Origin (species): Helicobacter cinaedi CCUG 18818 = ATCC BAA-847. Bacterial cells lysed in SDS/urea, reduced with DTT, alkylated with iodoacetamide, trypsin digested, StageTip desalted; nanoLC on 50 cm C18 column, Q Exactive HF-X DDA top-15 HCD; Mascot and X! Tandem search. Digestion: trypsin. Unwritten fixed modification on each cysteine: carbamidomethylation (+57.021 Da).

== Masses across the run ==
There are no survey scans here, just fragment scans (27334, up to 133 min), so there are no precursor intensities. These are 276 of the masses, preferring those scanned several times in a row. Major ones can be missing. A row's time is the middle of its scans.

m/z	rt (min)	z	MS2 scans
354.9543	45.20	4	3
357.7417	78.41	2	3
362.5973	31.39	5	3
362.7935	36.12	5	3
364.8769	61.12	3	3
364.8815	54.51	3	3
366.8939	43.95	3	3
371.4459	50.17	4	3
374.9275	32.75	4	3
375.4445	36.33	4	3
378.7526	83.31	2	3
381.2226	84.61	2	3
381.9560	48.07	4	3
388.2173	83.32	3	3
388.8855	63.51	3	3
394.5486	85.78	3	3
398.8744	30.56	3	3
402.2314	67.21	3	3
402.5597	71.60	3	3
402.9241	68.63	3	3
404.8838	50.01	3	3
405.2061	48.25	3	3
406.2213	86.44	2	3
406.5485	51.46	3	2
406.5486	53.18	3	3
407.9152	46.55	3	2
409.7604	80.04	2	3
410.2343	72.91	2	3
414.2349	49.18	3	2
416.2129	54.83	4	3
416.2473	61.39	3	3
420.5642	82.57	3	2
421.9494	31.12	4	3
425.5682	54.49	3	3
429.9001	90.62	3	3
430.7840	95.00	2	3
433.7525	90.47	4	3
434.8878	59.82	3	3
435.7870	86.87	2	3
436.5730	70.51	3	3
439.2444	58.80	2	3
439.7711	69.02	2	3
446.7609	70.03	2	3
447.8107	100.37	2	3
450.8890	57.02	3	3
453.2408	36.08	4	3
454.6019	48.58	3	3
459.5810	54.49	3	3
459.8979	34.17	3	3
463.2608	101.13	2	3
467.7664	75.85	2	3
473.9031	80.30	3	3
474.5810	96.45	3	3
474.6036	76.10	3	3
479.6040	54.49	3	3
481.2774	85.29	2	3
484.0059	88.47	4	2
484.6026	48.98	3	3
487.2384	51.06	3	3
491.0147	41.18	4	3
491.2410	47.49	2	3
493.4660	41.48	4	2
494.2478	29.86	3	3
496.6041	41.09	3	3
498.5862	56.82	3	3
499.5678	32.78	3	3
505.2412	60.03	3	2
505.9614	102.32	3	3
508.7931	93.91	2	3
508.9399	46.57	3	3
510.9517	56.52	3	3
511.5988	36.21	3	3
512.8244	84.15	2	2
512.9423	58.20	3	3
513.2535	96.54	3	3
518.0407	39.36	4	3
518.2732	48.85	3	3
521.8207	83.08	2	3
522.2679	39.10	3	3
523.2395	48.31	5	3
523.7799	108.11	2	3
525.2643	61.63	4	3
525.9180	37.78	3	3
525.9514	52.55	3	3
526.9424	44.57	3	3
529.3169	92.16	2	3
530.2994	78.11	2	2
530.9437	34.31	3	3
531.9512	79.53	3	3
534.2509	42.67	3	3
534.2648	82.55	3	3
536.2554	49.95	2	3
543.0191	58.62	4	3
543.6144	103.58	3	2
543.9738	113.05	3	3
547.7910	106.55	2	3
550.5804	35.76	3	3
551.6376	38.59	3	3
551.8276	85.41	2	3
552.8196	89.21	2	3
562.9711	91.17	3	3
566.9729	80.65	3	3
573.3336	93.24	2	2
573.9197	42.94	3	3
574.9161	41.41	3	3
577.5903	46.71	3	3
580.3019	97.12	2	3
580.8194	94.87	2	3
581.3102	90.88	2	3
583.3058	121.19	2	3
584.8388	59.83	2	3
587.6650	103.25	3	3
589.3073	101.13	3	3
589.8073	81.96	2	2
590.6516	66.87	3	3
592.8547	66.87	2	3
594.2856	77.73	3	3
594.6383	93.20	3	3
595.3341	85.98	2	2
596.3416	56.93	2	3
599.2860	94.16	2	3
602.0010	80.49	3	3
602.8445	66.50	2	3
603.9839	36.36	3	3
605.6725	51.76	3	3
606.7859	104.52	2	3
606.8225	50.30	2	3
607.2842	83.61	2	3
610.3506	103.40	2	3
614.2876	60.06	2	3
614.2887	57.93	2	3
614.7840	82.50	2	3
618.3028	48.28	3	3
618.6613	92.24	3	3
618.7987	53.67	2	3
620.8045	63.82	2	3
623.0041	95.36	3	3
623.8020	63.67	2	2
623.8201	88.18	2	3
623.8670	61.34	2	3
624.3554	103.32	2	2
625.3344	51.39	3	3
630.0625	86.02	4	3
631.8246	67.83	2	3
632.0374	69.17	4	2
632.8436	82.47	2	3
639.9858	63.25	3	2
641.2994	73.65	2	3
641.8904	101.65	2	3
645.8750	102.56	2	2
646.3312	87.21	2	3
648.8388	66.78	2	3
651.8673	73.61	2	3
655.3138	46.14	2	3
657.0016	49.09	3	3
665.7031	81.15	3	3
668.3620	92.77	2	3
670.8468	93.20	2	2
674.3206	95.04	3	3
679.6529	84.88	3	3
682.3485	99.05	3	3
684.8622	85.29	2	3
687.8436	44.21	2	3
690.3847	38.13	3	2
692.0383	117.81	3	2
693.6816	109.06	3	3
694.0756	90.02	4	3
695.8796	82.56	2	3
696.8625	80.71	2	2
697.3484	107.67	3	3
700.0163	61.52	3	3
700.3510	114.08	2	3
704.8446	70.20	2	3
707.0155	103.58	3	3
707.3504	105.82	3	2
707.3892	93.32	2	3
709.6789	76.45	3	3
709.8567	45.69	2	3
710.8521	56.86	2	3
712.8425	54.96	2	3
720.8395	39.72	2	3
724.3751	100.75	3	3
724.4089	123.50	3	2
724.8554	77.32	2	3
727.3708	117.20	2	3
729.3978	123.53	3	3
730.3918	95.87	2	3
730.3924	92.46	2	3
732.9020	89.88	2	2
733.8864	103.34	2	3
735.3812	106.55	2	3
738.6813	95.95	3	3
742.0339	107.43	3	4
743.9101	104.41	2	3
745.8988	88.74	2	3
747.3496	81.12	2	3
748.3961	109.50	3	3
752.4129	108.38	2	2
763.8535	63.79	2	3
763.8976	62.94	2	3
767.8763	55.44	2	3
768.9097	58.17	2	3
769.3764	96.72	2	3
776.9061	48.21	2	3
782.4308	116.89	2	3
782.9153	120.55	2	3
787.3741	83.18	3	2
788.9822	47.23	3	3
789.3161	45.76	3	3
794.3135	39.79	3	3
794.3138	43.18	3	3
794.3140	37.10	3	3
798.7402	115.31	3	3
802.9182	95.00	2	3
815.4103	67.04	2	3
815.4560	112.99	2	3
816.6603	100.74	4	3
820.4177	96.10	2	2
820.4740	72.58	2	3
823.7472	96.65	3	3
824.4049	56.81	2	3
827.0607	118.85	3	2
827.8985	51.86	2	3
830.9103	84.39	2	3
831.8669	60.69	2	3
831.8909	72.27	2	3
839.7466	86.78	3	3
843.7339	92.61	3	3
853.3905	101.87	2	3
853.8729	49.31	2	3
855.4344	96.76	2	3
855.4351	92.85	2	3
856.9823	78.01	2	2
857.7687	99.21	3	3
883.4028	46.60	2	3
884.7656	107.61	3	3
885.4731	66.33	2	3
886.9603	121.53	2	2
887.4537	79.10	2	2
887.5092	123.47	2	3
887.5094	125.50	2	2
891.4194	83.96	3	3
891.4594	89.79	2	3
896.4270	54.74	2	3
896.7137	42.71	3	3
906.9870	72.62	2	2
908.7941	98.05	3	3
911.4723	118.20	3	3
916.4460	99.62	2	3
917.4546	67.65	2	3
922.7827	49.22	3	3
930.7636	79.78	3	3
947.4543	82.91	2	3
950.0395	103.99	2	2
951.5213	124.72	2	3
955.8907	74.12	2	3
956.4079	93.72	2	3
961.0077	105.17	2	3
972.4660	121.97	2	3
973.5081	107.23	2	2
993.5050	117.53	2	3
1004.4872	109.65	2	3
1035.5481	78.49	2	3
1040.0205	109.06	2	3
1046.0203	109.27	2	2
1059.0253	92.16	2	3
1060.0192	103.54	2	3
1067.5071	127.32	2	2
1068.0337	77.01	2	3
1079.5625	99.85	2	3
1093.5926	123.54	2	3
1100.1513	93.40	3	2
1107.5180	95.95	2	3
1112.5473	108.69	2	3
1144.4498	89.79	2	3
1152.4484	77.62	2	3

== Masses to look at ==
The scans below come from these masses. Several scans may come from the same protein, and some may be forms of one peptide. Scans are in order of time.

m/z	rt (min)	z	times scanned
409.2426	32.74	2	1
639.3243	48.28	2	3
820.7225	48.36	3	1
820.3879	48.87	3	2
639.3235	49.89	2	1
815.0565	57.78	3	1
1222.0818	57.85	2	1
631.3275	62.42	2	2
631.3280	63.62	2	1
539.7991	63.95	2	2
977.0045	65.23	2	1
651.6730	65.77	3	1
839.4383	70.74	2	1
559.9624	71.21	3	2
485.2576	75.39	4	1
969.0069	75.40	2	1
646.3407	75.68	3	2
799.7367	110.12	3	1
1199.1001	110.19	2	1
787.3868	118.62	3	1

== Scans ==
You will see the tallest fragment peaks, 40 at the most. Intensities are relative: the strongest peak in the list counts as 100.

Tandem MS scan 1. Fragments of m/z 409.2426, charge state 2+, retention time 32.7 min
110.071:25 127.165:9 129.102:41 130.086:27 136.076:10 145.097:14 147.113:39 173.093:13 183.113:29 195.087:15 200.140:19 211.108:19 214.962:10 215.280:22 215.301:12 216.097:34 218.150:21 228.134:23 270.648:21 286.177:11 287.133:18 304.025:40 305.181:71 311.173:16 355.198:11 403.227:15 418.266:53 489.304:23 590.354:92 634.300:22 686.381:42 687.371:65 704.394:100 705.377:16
Best candidate: INTALSAK [99%]
Matched peaks: [(147.113, "y1 +K"), (218.150, "y2 +A"), (305.181, "y3 +S"), (418.266, "y4 +L"), (489.304, "y5 +A"), (590.354, "y6 +T"), (704.394, "y7 +N"), (228.134, "b2 +IN"), (129.102, "y1-H2O"), (130.086, "y1-NH3"), (686.381, "y7-H2O"), (687.371, "y7-NH3"), (211.108, "b2-NH3"), (311.173, "b3-H2O"), (200.140, "a2"), (145.097, "int. TA-CO"), (173.093, "int. TA"), (216.097, "int. NT"), (286.177, "int. TAL"), (287.133, "int. NTA")]

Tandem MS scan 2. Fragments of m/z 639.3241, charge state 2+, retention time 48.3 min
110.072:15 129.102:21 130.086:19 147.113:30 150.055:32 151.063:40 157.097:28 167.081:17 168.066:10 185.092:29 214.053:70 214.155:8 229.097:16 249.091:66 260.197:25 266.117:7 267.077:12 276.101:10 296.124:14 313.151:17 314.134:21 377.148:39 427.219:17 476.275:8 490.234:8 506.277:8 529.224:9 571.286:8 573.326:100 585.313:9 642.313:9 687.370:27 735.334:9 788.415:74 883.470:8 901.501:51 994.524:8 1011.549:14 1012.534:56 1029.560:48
Best candidate: TM(ox)QLTNPSEIK [99%]
Matched peaks: [(147.113, "y1 +K"), (260.197, "y2 +I"), (476.275, "y4 +SE"), (573.326, "y5 +P"), (687.370, "y6 +N"), (788.415, "y7 +T"), (901.501, "y8 +L"), (1029.560, "y9 +Q"), (249.091, "b2 +TM(ox)"), (377.148, "b3 +Q"), (490.234, "b4 +L"), (129.102, "y1-H2O"), (130.086, "y1-NH3"), (1011.549, "y9-H2O"), (1012.534, "y9-NH3"), (506.277, "y9-H2O++"), (185.092, "b2-CH4SO"), (313.151, "b3-CH4SO"), (276.101, "int. M(ox)Q"), (296.124, "int. PSE-H2O"), (314.134, "int. PSE"), (427.219, "int. PSEI")]

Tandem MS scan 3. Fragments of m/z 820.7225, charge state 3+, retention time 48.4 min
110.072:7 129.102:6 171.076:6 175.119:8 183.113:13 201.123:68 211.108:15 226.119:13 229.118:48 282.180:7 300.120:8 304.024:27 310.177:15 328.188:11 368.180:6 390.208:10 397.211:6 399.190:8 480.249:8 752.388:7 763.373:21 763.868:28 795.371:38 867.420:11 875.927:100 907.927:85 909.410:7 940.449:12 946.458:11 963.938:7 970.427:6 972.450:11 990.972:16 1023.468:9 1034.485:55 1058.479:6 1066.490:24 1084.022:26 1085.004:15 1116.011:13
Best candidate: EVVSTEPQPQM(ox)RDEQGLEQSR at M+1 [90%]
Matched peaks: [(175.119, "y1 +R"), (390.208, "y3 +QS"), (946.458, "y8"), (795.371, "y13++"), (907.927, "y15++ +PQ"), (972.450, "y16++ +E"), (1066.490, "y18++ +ST"), (229.118, "b2 +EV"), (328.188, "b3 +V"), (763.373, "y13-CH4SO++"), (875.927, "y15-CH4SO++"), (940.449, "y16-CH4SO++"), (963.938, "y16-NH3++"), (1034.485, "y18-CH4SO++"), (211.108, "b2-H2O"), (310.177, "b3-H2O"), (397.211, "b4-H2O"), (201.123, "a2"), (226.119, "int. PQ"), (763.868, "y13-CH4SO++ isotope")]

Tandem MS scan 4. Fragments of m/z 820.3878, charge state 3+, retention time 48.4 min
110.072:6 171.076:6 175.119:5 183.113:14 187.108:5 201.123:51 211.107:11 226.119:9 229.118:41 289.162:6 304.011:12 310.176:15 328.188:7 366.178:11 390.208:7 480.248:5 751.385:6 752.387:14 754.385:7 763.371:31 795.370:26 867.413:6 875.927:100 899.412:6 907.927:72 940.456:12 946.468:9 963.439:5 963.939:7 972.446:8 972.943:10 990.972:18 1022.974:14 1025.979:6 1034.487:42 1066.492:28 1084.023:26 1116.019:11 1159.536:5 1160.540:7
Best candidate: EVVSTEPQPQM(ox)RDEQGLEQSR [90%]
Matched peaks: [(175.119, "y1 +R"), (390.208, "y3 +QS"), (946.468, "y8"), (795.370, "y13++"), (907.927, "y15++ +PQ"), (972.446, "y16++ +E"), (1022.974, "y17++ +T"), (1066.492, "y18++ +S"), (1116.019, "y19++ +V"), (229.118, "b2 +EV"), (328.188, "b3 +V"), (763.371, "y13-CH4SO++"), (875.927, "y15-CH4SO++"), (899.412, "y15-NH3++"), (963.439, "y16-H2O++"), (963.939, "y16-NH3++"), (990.972, "y17-CH4SO++"), (1034.487, "y18-CH4SO++"), (1084.023, "y19-CH4SO++"), (211.107, "b2-H2O"), (310.176, "b3-H2O"), (201.123, "a2"), (187.108, "int. VS"), (226.119, "int. PQ"), (972.943, "y16++ isotope")]

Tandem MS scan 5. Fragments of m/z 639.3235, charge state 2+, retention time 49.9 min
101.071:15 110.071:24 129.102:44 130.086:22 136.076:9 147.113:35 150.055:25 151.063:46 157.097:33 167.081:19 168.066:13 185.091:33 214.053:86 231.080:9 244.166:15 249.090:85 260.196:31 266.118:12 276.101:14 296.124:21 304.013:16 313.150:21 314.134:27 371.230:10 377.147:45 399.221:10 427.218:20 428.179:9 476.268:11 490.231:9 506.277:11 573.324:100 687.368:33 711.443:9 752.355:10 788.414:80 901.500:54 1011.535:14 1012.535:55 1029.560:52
Same precursor as scan 2, but 2 min later. The peaks in common include that scan's y1, y2, y4, y5, y6, y7, y8 and y9.
Best candidate: TM(ox)QLTNPSEIK [99%]
Matched peaks: [(147.113, "y1 +K"), (260.196, "y2 +I"), (476.268, "y4 +SE"), (573.324, "y5 +P"), (687.368, "y6 +N"), (788.414, "y7 +T"), (901.500, "y8 +L"), (1029.560, "y9 +Q"), (249.090, "b2 +TM(ox)"), (377.147, "b3 +Q"), (490.231, "b4 +L"), (129.102, "y1-H2O"), (130.086, "y1-NH3"), (371.230, "y3-H2O"), (1011.535, "y9-H2O"), (1012.535, "y9-NH3"), (506.277, "y9-H2O++"), (185.091, "b2-CH4SO"), (231.080, "b2-H2O"), (313.150, "b3-CH4SO"), (276.101, "int. M(ox)Q"), (296.124, "int. PSE-H2O"), (314.134, "int. PSE"), (427.218, "int. PSEI"), (428.179, "int. NPSE"), (101.071, "imm(Q)")]

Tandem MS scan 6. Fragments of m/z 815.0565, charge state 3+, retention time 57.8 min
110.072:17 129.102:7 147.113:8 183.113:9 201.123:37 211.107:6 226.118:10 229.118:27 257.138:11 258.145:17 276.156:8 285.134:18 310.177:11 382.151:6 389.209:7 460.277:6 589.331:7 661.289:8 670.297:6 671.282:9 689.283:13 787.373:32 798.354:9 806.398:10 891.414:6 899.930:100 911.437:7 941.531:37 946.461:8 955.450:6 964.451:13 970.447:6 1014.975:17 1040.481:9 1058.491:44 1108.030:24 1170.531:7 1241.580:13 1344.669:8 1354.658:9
Against scan 4, the neutral mass is about 15.99 Da lighter. The peaks in common include scan 4's b2 and y8. Shifted by that mass, divided by the ion's charge: that scan's y13++ to 787.373, y15++ to 899.930, y16++ to 964.451, y17++ to 1014.975, y18++ to 1058.491.
Best candidate: EVVSTEPQPQMRDEQGLEQSR [90%]
Matched peaks: [(946.461, "y8"), (787.373, "y13++"), (899.930, "y15++ +PQ"), (964.451, "y16++ +E"), (1014.975, "y17++ +T"), (1058.491, "y18++ +S"), (1108.030, "y19++ +V"), (229.118, "b2 +EV"), (891.414, "y15-NH3++"), (955.450, "y16-H2O++"), (211.107, "b2-H2O"), (310.177, "b3-H2O"), (201.123, "a2"), (226.118, "int. PQ")]
Another precursor seems to contribute: HFDQAAQIESLNQK, 2+, precursor 814.91. Ions: y1 147.113, b2 285.134, y5 589.331, b6 670.297, b7 798.354, b8 911.437, b9 1040.481, y12 1344.669

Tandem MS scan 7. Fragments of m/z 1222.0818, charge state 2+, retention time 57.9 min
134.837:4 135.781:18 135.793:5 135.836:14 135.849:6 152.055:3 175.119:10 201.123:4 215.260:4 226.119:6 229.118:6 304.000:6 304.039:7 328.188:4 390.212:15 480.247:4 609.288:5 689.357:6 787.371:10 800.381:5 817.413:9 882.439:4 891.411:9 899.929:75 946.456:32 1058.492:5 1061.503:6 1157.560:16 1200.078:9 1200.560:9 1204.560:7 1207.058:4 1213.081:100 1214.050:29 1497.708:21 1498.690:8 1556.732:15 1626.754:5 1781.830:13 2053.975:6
Same neutral mass as scan 6, at another charge and at about the same time. Shared peaks include that scan's b2, y8, y13++, y15++ and y18++.
Best candidate: EVVSTEPQPQMRDEQGLEQSR [99%]
Matched peaks: [(175.119, "y1 +R"), (390.212, "y3 +QS"), (689.357, "y6 +GLE"), (817.413, "y7 +Q"), (946.456, "y8 +E"), (1061.503, "y9 +D"), (609.288, "y10++ +R"), (787.371, "y13++ +PQM"), (899.929, "y15++ +PQ"), (1058.492, "y18++ +STE"), (1157.560, "y20++ +VV"), (229.118, "b2 +EV"), (328.188, "b3 +V"), (1497.708, "b13"), (1626.754, "b14 +E"), (2053.975, "b18"), (800.381, "y7-NH3"), (1200.560, "y10-NH3"), (1556.732, "y13-NH3"), (1781.830, "y15-NH3"), (891.411, "y15-NH3++"), (201.123, "a2"), (1213.081, "p-H2O++"), (226.119, "int. PQ")]

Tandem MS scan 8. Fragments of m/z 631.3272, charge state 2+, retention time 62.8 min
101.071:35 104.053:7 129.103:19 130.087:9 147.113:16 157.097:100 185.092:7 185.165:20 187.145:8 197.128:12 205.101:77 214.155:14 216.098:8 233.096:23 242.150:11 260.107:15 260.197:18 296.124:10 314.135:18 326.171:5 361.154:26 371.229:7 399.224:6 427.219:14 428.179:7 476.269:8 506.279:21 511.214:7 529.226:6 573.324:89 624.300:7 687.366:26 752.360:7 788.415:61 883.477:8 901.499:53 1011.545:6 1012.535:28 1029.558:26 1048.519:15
Compared with scan 5, this peptide measures about 15.99 Da lighter. The peaks in common include that scan's y1, y2, y4, y5, y6, y7, y8 and y9. Moved by the same mass: scan 5's b2 to 233.096, b3 to 361.154.
Best candidate: TMQLTNPSEIK [99%]
Matched peaks: [(147.113, "y1 +K"), (260.197, "y2 +I"), (476.269, "y4 +SE"), (573.324, "y5 +P"), (687.366, "y6 +N"), (788.415, "y7 +T"), (901.499, "y8 +L"), (1029.558, "y9 +Q"), (233.096, "b2 +TM"), (361.154, "b3 +Q"), (129.103, "y1-H2O"), (130.087, "y1-NH3"), (371.229, "y3-H2O"), (1011.545, "y9-H2O"), (1012.535, "y9-NH3"), (506.279, "y9-H2O++"), (205.101, "a2"), (157.097, "int. PS-CO"), (185.092, "int. PS"), (214.155, "int. QL-CO"), (216.098, "int. TN"), (242.150, "int. QL"), (260.107, "int. MQ"), (296.124, "int. PSE-H2O"), (314.135, "int. PSE"), (427.219, "int. PSEI"), (428.179, "int. NPSE"), (101.071, "imm(Q)"), (104.053, "imm(M)")]

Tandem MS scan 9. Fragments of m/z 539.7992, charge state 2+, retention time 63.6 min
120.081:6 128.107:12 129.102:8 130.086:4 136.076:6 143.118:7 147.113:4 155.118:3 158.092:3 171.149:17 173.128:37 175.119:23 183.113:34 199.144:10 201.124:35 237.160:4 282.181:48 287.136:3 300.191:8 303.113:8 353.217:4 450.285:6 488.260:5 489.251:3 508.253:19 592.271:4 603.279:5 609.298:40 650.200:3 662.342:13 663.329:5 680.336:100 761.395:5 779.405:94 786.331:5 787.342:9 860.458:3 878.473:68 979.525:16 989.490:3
Best candidate: VTVVATGFER [99%]
Matched peaks: [(175.119, "y1 +R"), (508.253, "y4 +GFE"), (609.298, "y5 +T"), (680.336, "y6 +A"), (779.405, "y7 +V"), (878.473, "y8 +V"), (979.525, "y9 +T"), (201.124, "b2 +VT"), (300.191, "b3 +V"), (158.092, "y1-NH3"), (287.136, "y2-NH3"), (592.271, "y5-NH3"), (761.395, "y7-H2O"), (860.458, "y8-H2O"), (183.113, "b2-H2O"), (282.181, "b3-H2O"), (173.128, "a2"), (171.149, "int. VV-CO"), (199.144, "int. VV"), (120.081, "imm(F)")]

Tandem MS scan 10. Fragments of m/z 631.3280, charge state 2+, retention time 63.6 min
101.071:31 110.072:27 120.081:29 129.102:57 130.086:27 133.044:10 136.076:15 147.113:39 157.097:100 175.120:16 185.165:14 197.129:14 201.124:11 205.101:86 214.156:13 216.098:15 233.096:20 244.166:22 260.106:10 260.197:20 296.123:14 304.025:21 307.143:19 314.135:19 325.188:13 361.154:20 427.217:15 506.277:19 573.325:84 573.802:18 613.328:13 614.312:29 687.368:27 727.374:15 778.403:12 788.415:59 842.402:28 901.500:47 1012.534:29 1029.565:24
The same precursor as scan 8. The peaks in common include that scan's b3, y1, y2, y5, y6, y7, y8 and y9.
Best candidate: TMQLTNPSEIK [99%]
Matched peaks: [(147.113, "y1 +K"), (260.197, "y2 +I"), (573.325, "y5 +PSE"), (687.368, "y6 +N"), (788.415, "y7 +T"), (901.500, "y8 +L"), (1029.565, "y9 +Q"), (233.096, "b2 +TM"), (361.154, "b3 +Q"), (129.102, "y1-H2O"), (130.086, "y1-NH3"), (1012.534, "y9-NH3"), (506.277, "y9-H2O++"), (205.101, "a2"), (216.098, "int. TN"), (260.106, "int. MQ"), (296.123, "int. PSE-H2O"), (314.135, "int. PSE"), (427.217, "int. PSEI"), (101.071, "imm(Q)")]

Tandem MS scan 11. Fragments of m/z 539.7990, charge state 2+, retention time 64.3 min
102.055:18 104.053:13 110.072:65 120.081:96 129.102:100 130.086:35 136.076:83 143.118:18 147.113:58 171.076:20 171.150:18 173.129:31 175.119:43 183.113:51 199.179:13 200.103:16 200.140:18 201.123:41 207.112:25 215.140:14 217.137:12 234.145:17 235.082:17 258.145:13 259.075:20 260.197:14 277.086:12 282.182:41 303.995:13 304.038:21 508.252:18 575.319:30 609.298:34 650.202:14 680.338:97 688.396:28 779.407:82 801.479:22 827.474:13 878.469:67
Same precursor as scan 9. Recurring here: scan 9's b2, y1, y4, y5, y6, y7 and y8.
Best candidate: VTVVATGFER [99%]
Matched peaks: [(175.119, "y1 +R"), (508.252, "y4 +GFE"), (609.298, "y5 +T"), (680.338, "y6 +A"), (779.407, "y7 +V"), (878.469, "y8 +V"), (201.123, "b2 +VT"), (183.113, "b2-H2O"), (282.182, "b3-H2O"), (173.129, "a2"), (102.055, "imm(E)"), (120.081, "imm(F)")]

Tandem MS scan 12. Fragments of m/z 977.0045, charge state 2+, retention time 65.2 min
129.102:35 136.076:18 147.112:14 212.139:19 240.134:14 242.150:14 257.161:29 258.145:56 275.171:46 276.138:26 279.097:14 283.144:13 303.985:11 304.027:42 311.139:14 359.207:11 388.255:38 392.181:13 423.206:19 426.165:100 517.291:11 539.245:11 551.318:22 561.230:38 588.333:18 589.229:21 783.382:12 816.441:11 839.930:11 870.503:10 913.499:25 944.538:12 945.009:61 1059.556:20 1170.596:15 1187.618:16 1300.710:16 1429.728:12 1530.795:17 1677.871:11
Best candidate: M(ox)KFTELQDKDIAELQK [99%]
Matched peaks: [(147.112, "y1 +K"), (275.171, "y2 +Q"), (388.255, "y3 +L"), (517.291, "y4 +E"), (588.333, "y5 +A"), (816.441, "y7 +DI"), (944.538, "y8 +K"), (1059.556, "y9 +D"), (1187.618, "y10 +Q"), (1300.710, "y11 +L"), (1429.728, "y12 +E"), (1530.795, "y13 +T"), (1677.871, "y14 +F"), (276.138, "b2 +M(ox)K"), (423.206, "b3 +F"), (783.382, "b13++"), (839.930, "b14++ +L"), (129.102, "y1-H2O"), (257.161, "y2-H2O"), (258.145, "y2-NH3"), (1170.596, "y10-NH3"), (212.139, "b2-CH4SO"), (359.207, "b3-CH4SO"), (242.150, "int. LQ")]

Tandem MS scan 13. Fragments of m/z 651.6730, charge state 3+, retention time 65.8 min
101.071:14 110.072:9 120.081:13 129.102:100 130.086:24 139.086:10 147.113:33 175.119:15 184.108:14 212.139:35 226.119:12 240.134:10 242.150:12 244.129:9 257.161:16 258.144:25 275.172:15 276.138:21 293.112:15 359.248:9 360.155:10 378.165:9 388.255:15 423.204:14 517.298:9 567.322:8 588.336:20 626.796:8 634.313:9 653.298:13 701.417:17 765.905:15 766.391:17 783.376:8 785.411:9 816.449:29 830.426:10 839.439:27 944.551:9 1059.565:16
Same neutral mass as scan 12, in a different charge state. Recurring here: that scan's y1, y2, y3, y4, y5, y7, y8 and y9.
Best candidate: M(ox)KFTELQDKDIAELQK [99%]
Matched peaks: [(147.113, "y1 +K"), (275.172, "y2 +Q"), (388.255, "y3 +L"), (517.298, "y4 +E"), (588.336, "y5 +A"), (701.417, "y6 +I"), (816.449, "y7 +D"), (944.551, "y8 +K"), (1059.565, "y9 +D"), (765.905, "y13++"), (839.439, "y14++ +F"), (276.138, "b2 +M(ox)K"), (423.204, "b3 +F"), (653.298, "b5 +TE"), (766.391, "b6 +L"), (626.796, "b10++"), (783.376, "b13++ +IAE"), (129.102, "y1-H2O"), (130.086, "y1-NH3"), (257.161, "y2-H2O"), (258.144, "y2-NH3"), (830.426, "y14-H2O++"), (212.139, "b2-CH4SO"), (242.150, "int. LQ"), (244.129, "int. DK"), (360.155, "int. FTE-H2O"), (378.165, "int. FTE"), (101.071, "imm(Q)"), (120.081, "imm(F)")]

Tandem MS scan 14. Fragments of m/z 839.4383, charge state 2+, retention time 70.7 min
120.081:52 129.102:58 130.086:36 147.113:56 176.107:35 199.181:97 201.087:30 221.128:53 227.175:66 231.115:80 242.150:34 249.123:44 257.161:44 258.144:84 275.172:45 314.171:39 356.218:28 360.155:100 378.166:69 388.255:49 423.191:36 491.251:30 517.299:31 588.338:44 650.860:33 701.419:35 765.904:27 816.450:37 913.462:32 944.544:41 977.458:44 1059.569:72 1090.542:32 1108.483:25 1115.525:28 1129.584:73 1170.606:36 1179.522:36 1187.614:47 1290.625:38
Against scan 12, the neutral mass is about 275.13 Da lighter. The peaks in common include scan 12's y1, y2, y3, y4, y5, y7, y8 and y9.
Best candidate: FTELQDKDIAELQK [99%]
Matched peaks: [(147.113, "y1 +K"), (275.172, "y2 +Q"), (388.255, "y3 +L"), (517.299, "y4 +E"), (588.338, "y5 +A"), (701.419, "y6 +I"), (816.450, "y7 +D"), (944.544, "y8 +K"), (1059.569, "y9 +D"), (650.860, "y11++ +LQ"), (765.904, "y13++ +TE"), (249.123, "b2 +FT"), (378.166, "b3 +E"), (491.251, "b4 +L"), (977.458, "b8"), (1090.542, "b9 +I"), (1290.625, "b11 +AE"), (129.102, "y1-H2O"), (130.086, "y1-NH3"), (257.161, "y2-H2O"), (258.144, "y2-NH3"), (1170.606, "y10-NH3"), (231.115, "b2-H2O"), (360.155, "b3-H2O"), (221.128, "a2"), (201.087, "int. AE"), (242.150, "int. LQ"), (314.171, "int. IAE"), (120.081, "imm(F)")]
Another precursor seems to contribute: LLEAAAEQDEALM(ox)EK, 2+, precursor 838.91. Ions: b2 227.175, b3 356.218, y3 423.191, y9 1108.483, y10 1179.522

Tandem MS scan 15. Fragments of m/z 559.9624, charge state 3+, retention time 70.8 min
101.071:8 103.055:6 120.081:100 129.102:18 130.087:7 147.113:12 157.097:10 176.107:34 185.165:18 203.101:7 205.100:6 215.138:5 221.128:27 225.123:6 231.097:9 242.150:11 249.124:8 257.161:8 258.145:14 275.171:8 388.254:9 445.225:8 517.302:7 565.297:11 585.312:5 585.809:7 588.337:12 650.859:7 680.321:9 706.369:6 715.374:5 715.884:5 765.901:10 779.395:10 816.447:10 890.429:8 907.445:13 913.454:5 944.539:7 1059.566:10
The same neutral mass as scan 14, at another charge and at about the same time. The peaks in common include scan 14's y3, y4, y5, y7, y8, y9, y11++ and y13++.
Best candidate: FTELQDKDIAELQK [99%]
Matched peaks: [(147.113, "y1 +K"), (275.171, "y2 +Q"), (388.254, "y3 +L"), (517.302, "y4 +E"), (588.337, "y5 +A"), (816.447, "y7 +DI"), (944.539, "y8 +K"), (1059.566, "y9 +D"), (650.859, "y11++ +LQ"), (715.374, "y12++ +E"), (765.901, "y13++ +T"), (249.124, "b2 +FT"), (129.102, "y1-H2O"), (130.087, "y1-NH3"), (257.161, "y2-H2O"), (258.145, "y2-NH3"), (585.312, "y10-H2O++"), (585.809, "y10-NH3++"), (706.369, "y12-H2O++"), (221.128, "a2"), (203.101, "int. TE-CO"), (231.097, "int. TE"), (242.150, "int. LQ"), (101.071, "imm(Q)"), (120.081, "imm(F)")]

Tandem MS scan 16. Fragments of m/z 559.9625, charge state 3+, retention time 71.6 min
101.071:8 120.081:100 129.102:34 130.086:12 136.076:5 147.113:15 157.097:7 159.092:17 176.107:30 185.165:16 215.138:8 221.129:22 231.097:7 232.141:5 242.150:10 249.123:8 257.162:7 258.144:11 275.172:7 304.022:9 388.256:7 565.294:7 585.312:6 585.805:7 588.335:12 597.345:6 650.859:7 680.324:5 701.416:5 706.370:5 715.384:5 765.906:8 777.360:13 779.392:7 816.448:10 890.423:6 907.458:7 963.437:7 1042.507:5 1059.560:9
Same precursor as scan 15. Shared peaks include scan 15's y2, y3, y5, y7, y9, y11++, y12++ and y13++.
Best candidate: FTELQDKDIAELQK [99%]
Matched peaks: [(147.113, "y1 +K"), (275.172, "y2 +Q"), (388.256, "y3 +L"), (588.335, "y5 +AE"), (701.416, "y6 +I"), (816.448, "y7 +D"), (1059.560, "y9 +DK"), (650.859, "y11++ +LQ"), (715.384, "y12++ +E"), (765.906, "y13++ +T"), (249.123, "b2 +FT"), (129.102, "y1-H2O"), (130.086, "y1-NH3"), (257.162, "y2-H2O"), (258.144, "y2-NH3"), (585.312, "y10-H2O++"), (585.805, "y10-NH3++"), (706.370, "y12-H2O++"), (221.129, "a2"), (231.097, "int. TE"), (242.150, "int. LQ"), (101.071, "imm(Q)"), (120.081, "imm(F)")]

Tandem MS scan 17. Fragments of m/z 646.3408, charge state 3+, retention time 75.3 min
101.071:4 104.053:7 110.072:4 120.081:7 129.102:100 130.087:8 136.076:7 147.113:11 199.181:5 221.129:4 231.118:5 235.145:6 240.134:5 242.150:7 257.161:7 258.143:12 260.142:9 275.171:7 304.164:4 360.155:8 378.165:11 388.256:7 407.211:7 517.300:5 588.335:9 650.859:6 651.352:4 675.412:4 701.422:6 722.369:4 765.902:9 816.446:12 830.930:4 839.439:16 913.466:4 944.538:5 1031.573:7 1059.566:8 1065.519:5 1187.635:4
Compared with scan 12, the neutral mass is about 15.99 Da lighter. Recurring here: scan 12's y2, y3, y4, y5, y7, y8, y9 and y10. Shifted by that mass: that scan's b2 to 260.142, b3 to 407.211.
Best candidate: MKFTELQDKDIAELQK [99%]
Matched peaks: [(147.113, "y1 +K"), (275.171, "y2 +Q"), (388.256, "y3 +L"), (517.300, "y4 +E"), (588.335, "y5 +A"), (701.422, "y6 +I"), (816.446, "y7 +D"), (944.538, "y8 +K"), (1059.566, "y9 +D"), (1187.635, "y10 +Q"), (650.859, "y11++ +L"), (765.902, "y13++ +TE"), (839.439, "y14++ +F"), (260.142, "b2 +MK"), (407.211, "b3 +F"), (129.102, "y1-H2O"), (130.087, "y1-NH3"), (257.161, "y2-H2O"), (258.143, "y2-NH3"), (830.930, "y14-NH3++"), (242.150, "int. LQ"), (360.155, "int. FTE-H2O"), (378.165, "int. FTE"), (101.071, "imm(Q)"), (104.053, "imm(M)"), (120.081, "imm(F)")]

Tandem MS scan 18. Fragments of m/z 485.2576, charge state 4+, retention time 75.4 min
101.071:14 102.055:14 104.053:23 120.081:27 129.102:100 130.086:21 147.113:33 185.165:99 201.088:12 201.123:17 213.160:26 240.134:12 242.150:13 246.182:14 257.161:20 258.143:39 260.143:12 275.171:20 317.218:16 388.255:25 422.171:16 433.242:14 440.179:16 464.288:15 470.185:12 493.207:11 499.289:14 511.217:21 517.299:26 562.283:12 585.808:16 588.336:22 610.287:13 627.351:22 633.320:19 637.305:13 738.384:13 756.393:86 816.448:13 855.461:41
Best candidate: MKFTELQDKDIAELQK at M+1 [99%]
Matched peaks: [(147.113, "y1 +K"), (275.171, "y2 +Q"), (388.255, "y3 +L"), (517.299, "y4 +E"), (588.336, "y5 +A"), (816.448, "y7 +DI"), (260.143, "b2 +MK"), (637.305, "b5 +FTE"), (129.102, "y1-H2O"), (130.086, "y1-NH3"), (257.161, "y2-H2O"), (258.143, "y2-NH3"), (499.289, "y4-H2O"), (585.808, "y10-NH3++"), (610.287, "b10-NH3++"), (101.071, "imm(Q)"), (102.055, "imm(E)"), (104.053, "imm(M)"), (120.081, "imm(F)")]

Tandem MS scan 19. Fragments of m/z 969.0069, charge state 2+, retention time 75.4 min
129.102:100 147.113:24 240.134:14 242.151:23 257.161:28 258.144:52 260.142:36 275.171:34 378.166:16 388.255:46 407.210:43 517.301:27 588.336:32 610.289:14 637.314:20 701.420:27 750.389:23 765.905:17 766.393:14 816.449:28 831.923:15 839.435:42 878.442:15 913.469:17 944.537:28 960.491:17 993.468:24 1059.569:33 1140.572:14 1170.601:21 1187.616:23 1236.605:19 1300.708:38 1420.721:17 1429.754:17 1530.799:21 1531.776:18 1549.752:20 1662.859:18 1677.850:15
The same neutral mass as scan 17, in a different charge state and at about the same time. The peaks in common include scan 17's y5, y6, y7, y8, y9, y10, y13++ and y14++.
Best candidate: MKFTELQDKDIAELQK [99%]
Matched peaks: [(147.113, "y1 +K"), (275.171, "y2 +Q"), (388.255, "y3 +L"), (517.301, "y4 +E"), (588.336, "y5 +A"), (701.420, "y6 +I"), (816.449, "y7 +D"), (944.537, "y8 +K"), (1059.569, "y9 +D"), (1187.616, "y10 +Q"), (1300.708, "y11 +L"), (1429.754, "y12 +E"), (1530.799, "y13 +T"), (765.905, "y13++"), (1677.850, "y14 +F"), (839.435, "y14++"), (260.142, "b2 +MK"), (407.210, "b3 +F"), (750.389, "b6 +TEL"), (878.442, "b7 +Q"), (993.468, "b8 +D"), (1236.605, "b10 +KD"), (1420.721, "b12 +IA"), (1549.752, "b13 +E"), (1662.859, "b14 +L"), (831.923, "b14++"), (129.102, "y1-H2O"), (257.161, "y2-H2O"), (258.144, "y2-NH3"), (1170.601, "y10-NH3"), (610.289, "b10-NH3++"), (960.491, "p-NH3++"), (242.151, "int. LQ"), (378.166, "int. FTE")]

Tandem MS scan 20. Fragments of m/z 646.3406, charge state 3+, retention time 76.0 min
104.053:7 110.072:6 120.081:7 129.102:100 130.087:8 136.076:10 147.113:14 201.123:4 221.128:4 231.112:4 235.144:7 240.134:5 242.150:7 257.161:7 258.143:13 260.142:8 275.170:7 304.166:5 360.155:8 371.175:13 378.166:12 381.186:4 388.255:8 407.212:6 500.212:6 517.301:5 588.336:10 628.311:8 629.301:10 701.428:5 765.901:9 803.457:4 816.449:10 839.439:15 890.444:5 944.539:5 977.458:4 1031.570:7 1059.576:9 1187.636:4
Same precursor as scan 17. Shared peaks include that scan's y5, y6, y7, y8, y9, y10, y13++ and y14++.
Best candidate: MKFTELQDKDIAELQK [99%]
Matched peaks: [(147.113, "y1 +K"), (275.170, "y2 +Q"), (388.255, "y3 +L"), (517.301, "y4 +E"), (588.336, "y5 +A"), (701.428, "y6 +I"), (816.449, "y7 +D"), (944.539, "y8 +K"), (1059.576, "y9 +D"), (1187.636, "y10 +Q"), (765.901, "y13++ +TEL"), (839.439, "y14++ +F"), (260.142, "b2 +MK"), (407.212, "b3 +F"), (129.102, "y1-H2O"), (130.087, "y1-NH3"), (257.161, "y2-H2O"), (258.143, "y2-NH3"), (360.155, "int. FTE-H2O"), (378.166, "int. FTE"), (104.053, "imm(M)"), (120.081, "imm(F)")]

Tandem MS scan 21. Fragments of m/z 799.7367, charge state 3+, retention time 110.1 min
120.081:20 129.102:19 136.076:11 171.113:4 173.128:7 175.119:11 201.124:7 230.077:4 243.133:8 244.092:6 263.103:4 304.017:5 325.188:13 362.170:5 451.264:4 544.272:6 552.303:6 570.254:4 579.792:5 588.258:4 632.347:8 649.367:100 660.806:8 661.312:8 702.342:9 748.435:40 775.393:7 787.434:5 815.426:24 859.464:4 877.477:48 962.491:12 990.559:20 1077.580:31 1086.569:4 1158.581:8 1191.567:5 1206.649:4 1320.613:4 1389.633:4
Best candidate: KVSGGDTGLFDNESLEVPTYLR [99%]
Matched peaks: [(175.119, "y1 +R"), (451.264, "y3 +YL"), (649.367, "y5 +PT"), (325.188, "y5++"), (748.435, "y6 +V"), (877.477, "y7 +E"), (990.559, "y8 +L"), (1077.580, "y9 +S"), (1206.649, "y10 +E"), (544.272, "b6"), (702.342, "b8 +TG"), (815.426, "b9 +L"), (962.491, "b10 +F"), (1191.567, "b12 +DN"), (1320.613, "b13 +E"), (660.806, "b13++"), (632.347, "y5-NH3"), (859.464, "y7-H2O"), (1389.633, "b14-H2O"), (787.434, "a9"), (171.113, "int. GL"), (173.128, "int. SL-CO"), (201.124, "int. SL"), (230.077, "int. DN"), (243.133, "int. LE"), (244.092, "int. NE"), (263.103, "int. FD"), (362.170, "int. PTY"), (120.081, "imm(F)"), (136.076, "imm(Y)"), (661.312, "b13++ isotope")]

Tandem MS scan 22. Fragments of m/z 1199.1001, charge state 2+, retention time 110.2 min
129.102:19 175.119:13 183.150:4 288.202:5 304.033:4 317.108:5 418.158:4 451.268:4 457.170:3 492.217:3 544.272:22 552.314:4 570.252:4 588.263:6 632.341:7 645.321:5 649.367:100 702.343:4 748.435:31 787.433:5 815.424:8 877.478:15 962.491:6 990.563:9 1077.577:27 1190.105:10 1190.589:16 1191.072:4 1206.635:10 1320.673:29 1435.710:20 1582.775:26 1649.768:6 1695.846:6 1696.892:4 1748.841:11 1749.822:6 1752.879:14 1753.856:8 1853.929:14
Same neutral mass as scan 21, at another charge and at about the same time. Recurring here: scan 21's b10, y1, y3, y5, y6, y7, y8 and y10.
Best candidate: KVSGGDTGLFDNESLEVPTYLR [99%]
Matched peaks: [(175.119, "y1 +R"), (288.202, "y2 +L"), (451.268, "y3 +Y"), (552.314, "y4 +T"), (649.367, "y5 +P"), (748.435, "y6 +V"), (877.478, "y7 +E"), (990.563, "y8 +L"), (1206.635, "y10 +ES"), (1320.673, "y11 +N"), (1435.710, "y12 +D"), (1582.775, "y13 +F"), (1695.846, "y14 +L"), (1752.879, "y15 +G"), (1853.929, "y16 +T"), (544.272, "b6"), (645.321, "b7 +T"), (702.343, "b8 +G"), (815.424, "b9 +L"), (962.491, "b10 +F"), (1649.768, "b16"), (1748.841, "b17 +V"), (632.341, "y5-NH3"), (787.433, "a9"), (1190.105, "p-H2O++"), (1190.589, "p-NH3++"), (317.108, "int. SGGD")]

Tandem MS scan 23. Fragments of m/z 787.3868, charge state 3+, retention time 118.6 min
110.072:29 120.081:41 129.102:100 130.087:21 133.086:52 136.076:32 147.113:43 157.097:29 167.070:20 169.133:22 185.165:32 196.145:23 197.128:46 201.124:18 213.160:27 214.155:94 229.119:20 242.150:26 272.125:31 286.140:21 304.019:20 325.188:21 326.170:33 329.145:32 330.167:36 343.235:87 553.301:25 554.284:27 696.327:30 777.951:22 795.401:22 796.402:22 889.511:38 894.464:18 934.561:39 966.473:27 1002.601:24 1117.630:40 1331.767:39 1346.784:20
Best candidate: no peptide assigned

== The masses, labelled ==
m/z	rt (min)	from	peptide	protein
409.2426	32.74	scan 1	INTALSAK	rpmC
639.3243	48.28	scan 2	TM(ox)QLTNPSEIK	rpmC
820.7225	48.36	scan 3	EVVSTEPQPQM(ox)RDEQGLEQSR at M+1	ftsZ
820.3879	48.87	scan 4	EVVSTEPQPQM(ox)RDEQGLEQSR	ftsZ
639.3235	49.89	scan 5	TM(ox)QLTNPSEIK	rpmC
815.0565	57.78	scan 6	EVVSTEPQPQMRDEQGLEQSR	ftsZ
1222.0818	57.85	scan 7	EVVSTEPQPQMRDEQGLEQSR	ftsZ
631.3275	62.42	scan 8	TMQLTNPSEIK	rpmC
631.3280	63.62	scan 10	TMQLTNPSEIK	rpmC
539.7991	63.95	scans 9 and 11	VTVVATGFER	ftsZ
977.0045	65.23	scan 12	M(ox)KFTELQDKDIAELQK	rpmC
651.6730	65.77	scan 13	M(ox)KFTELQDKDIAELQK	rpmC
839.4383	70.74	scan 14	FTELQDKDIAELQK	rpmC
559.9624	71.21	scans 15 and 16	FTELQDKDIAELQK	rpmC
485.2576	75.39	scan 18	MKFTELQDKDIAELQK at M+1	rpmC
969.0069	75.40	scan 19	MKFTELQDKDIAELQK	rpmC
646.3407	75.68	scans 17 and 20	MKFTELQDKDIAELQK	rpmC
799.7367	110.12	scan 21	KVSGGDTGLFDNESLEVPTYLR	ftsZ
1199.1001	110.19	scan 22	KVSGGDTGLFDNESLEVPTYLR	ftsZ
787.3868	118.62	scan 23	no label	-

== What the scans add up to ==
- Scans 1, 2, 5, 8, 10, 12, 13, 14, 15, 16, 17, 18, 19 and 20: 4 peptides of Large ribosomal subunit protein uL29 (rpmC, A0AAI8QFQ2). These scans cover residues 3-18, 36-46 and 55-62 of its 64 residues.
- Scans 3, 4, 6, 7, 9, 11, 21 and 22: 3 peptides of Cell division protein FtsZ (ftsZ, A0AAI8QHS6). These scans cover residues 316-346 and 354-375 of its 379 residues.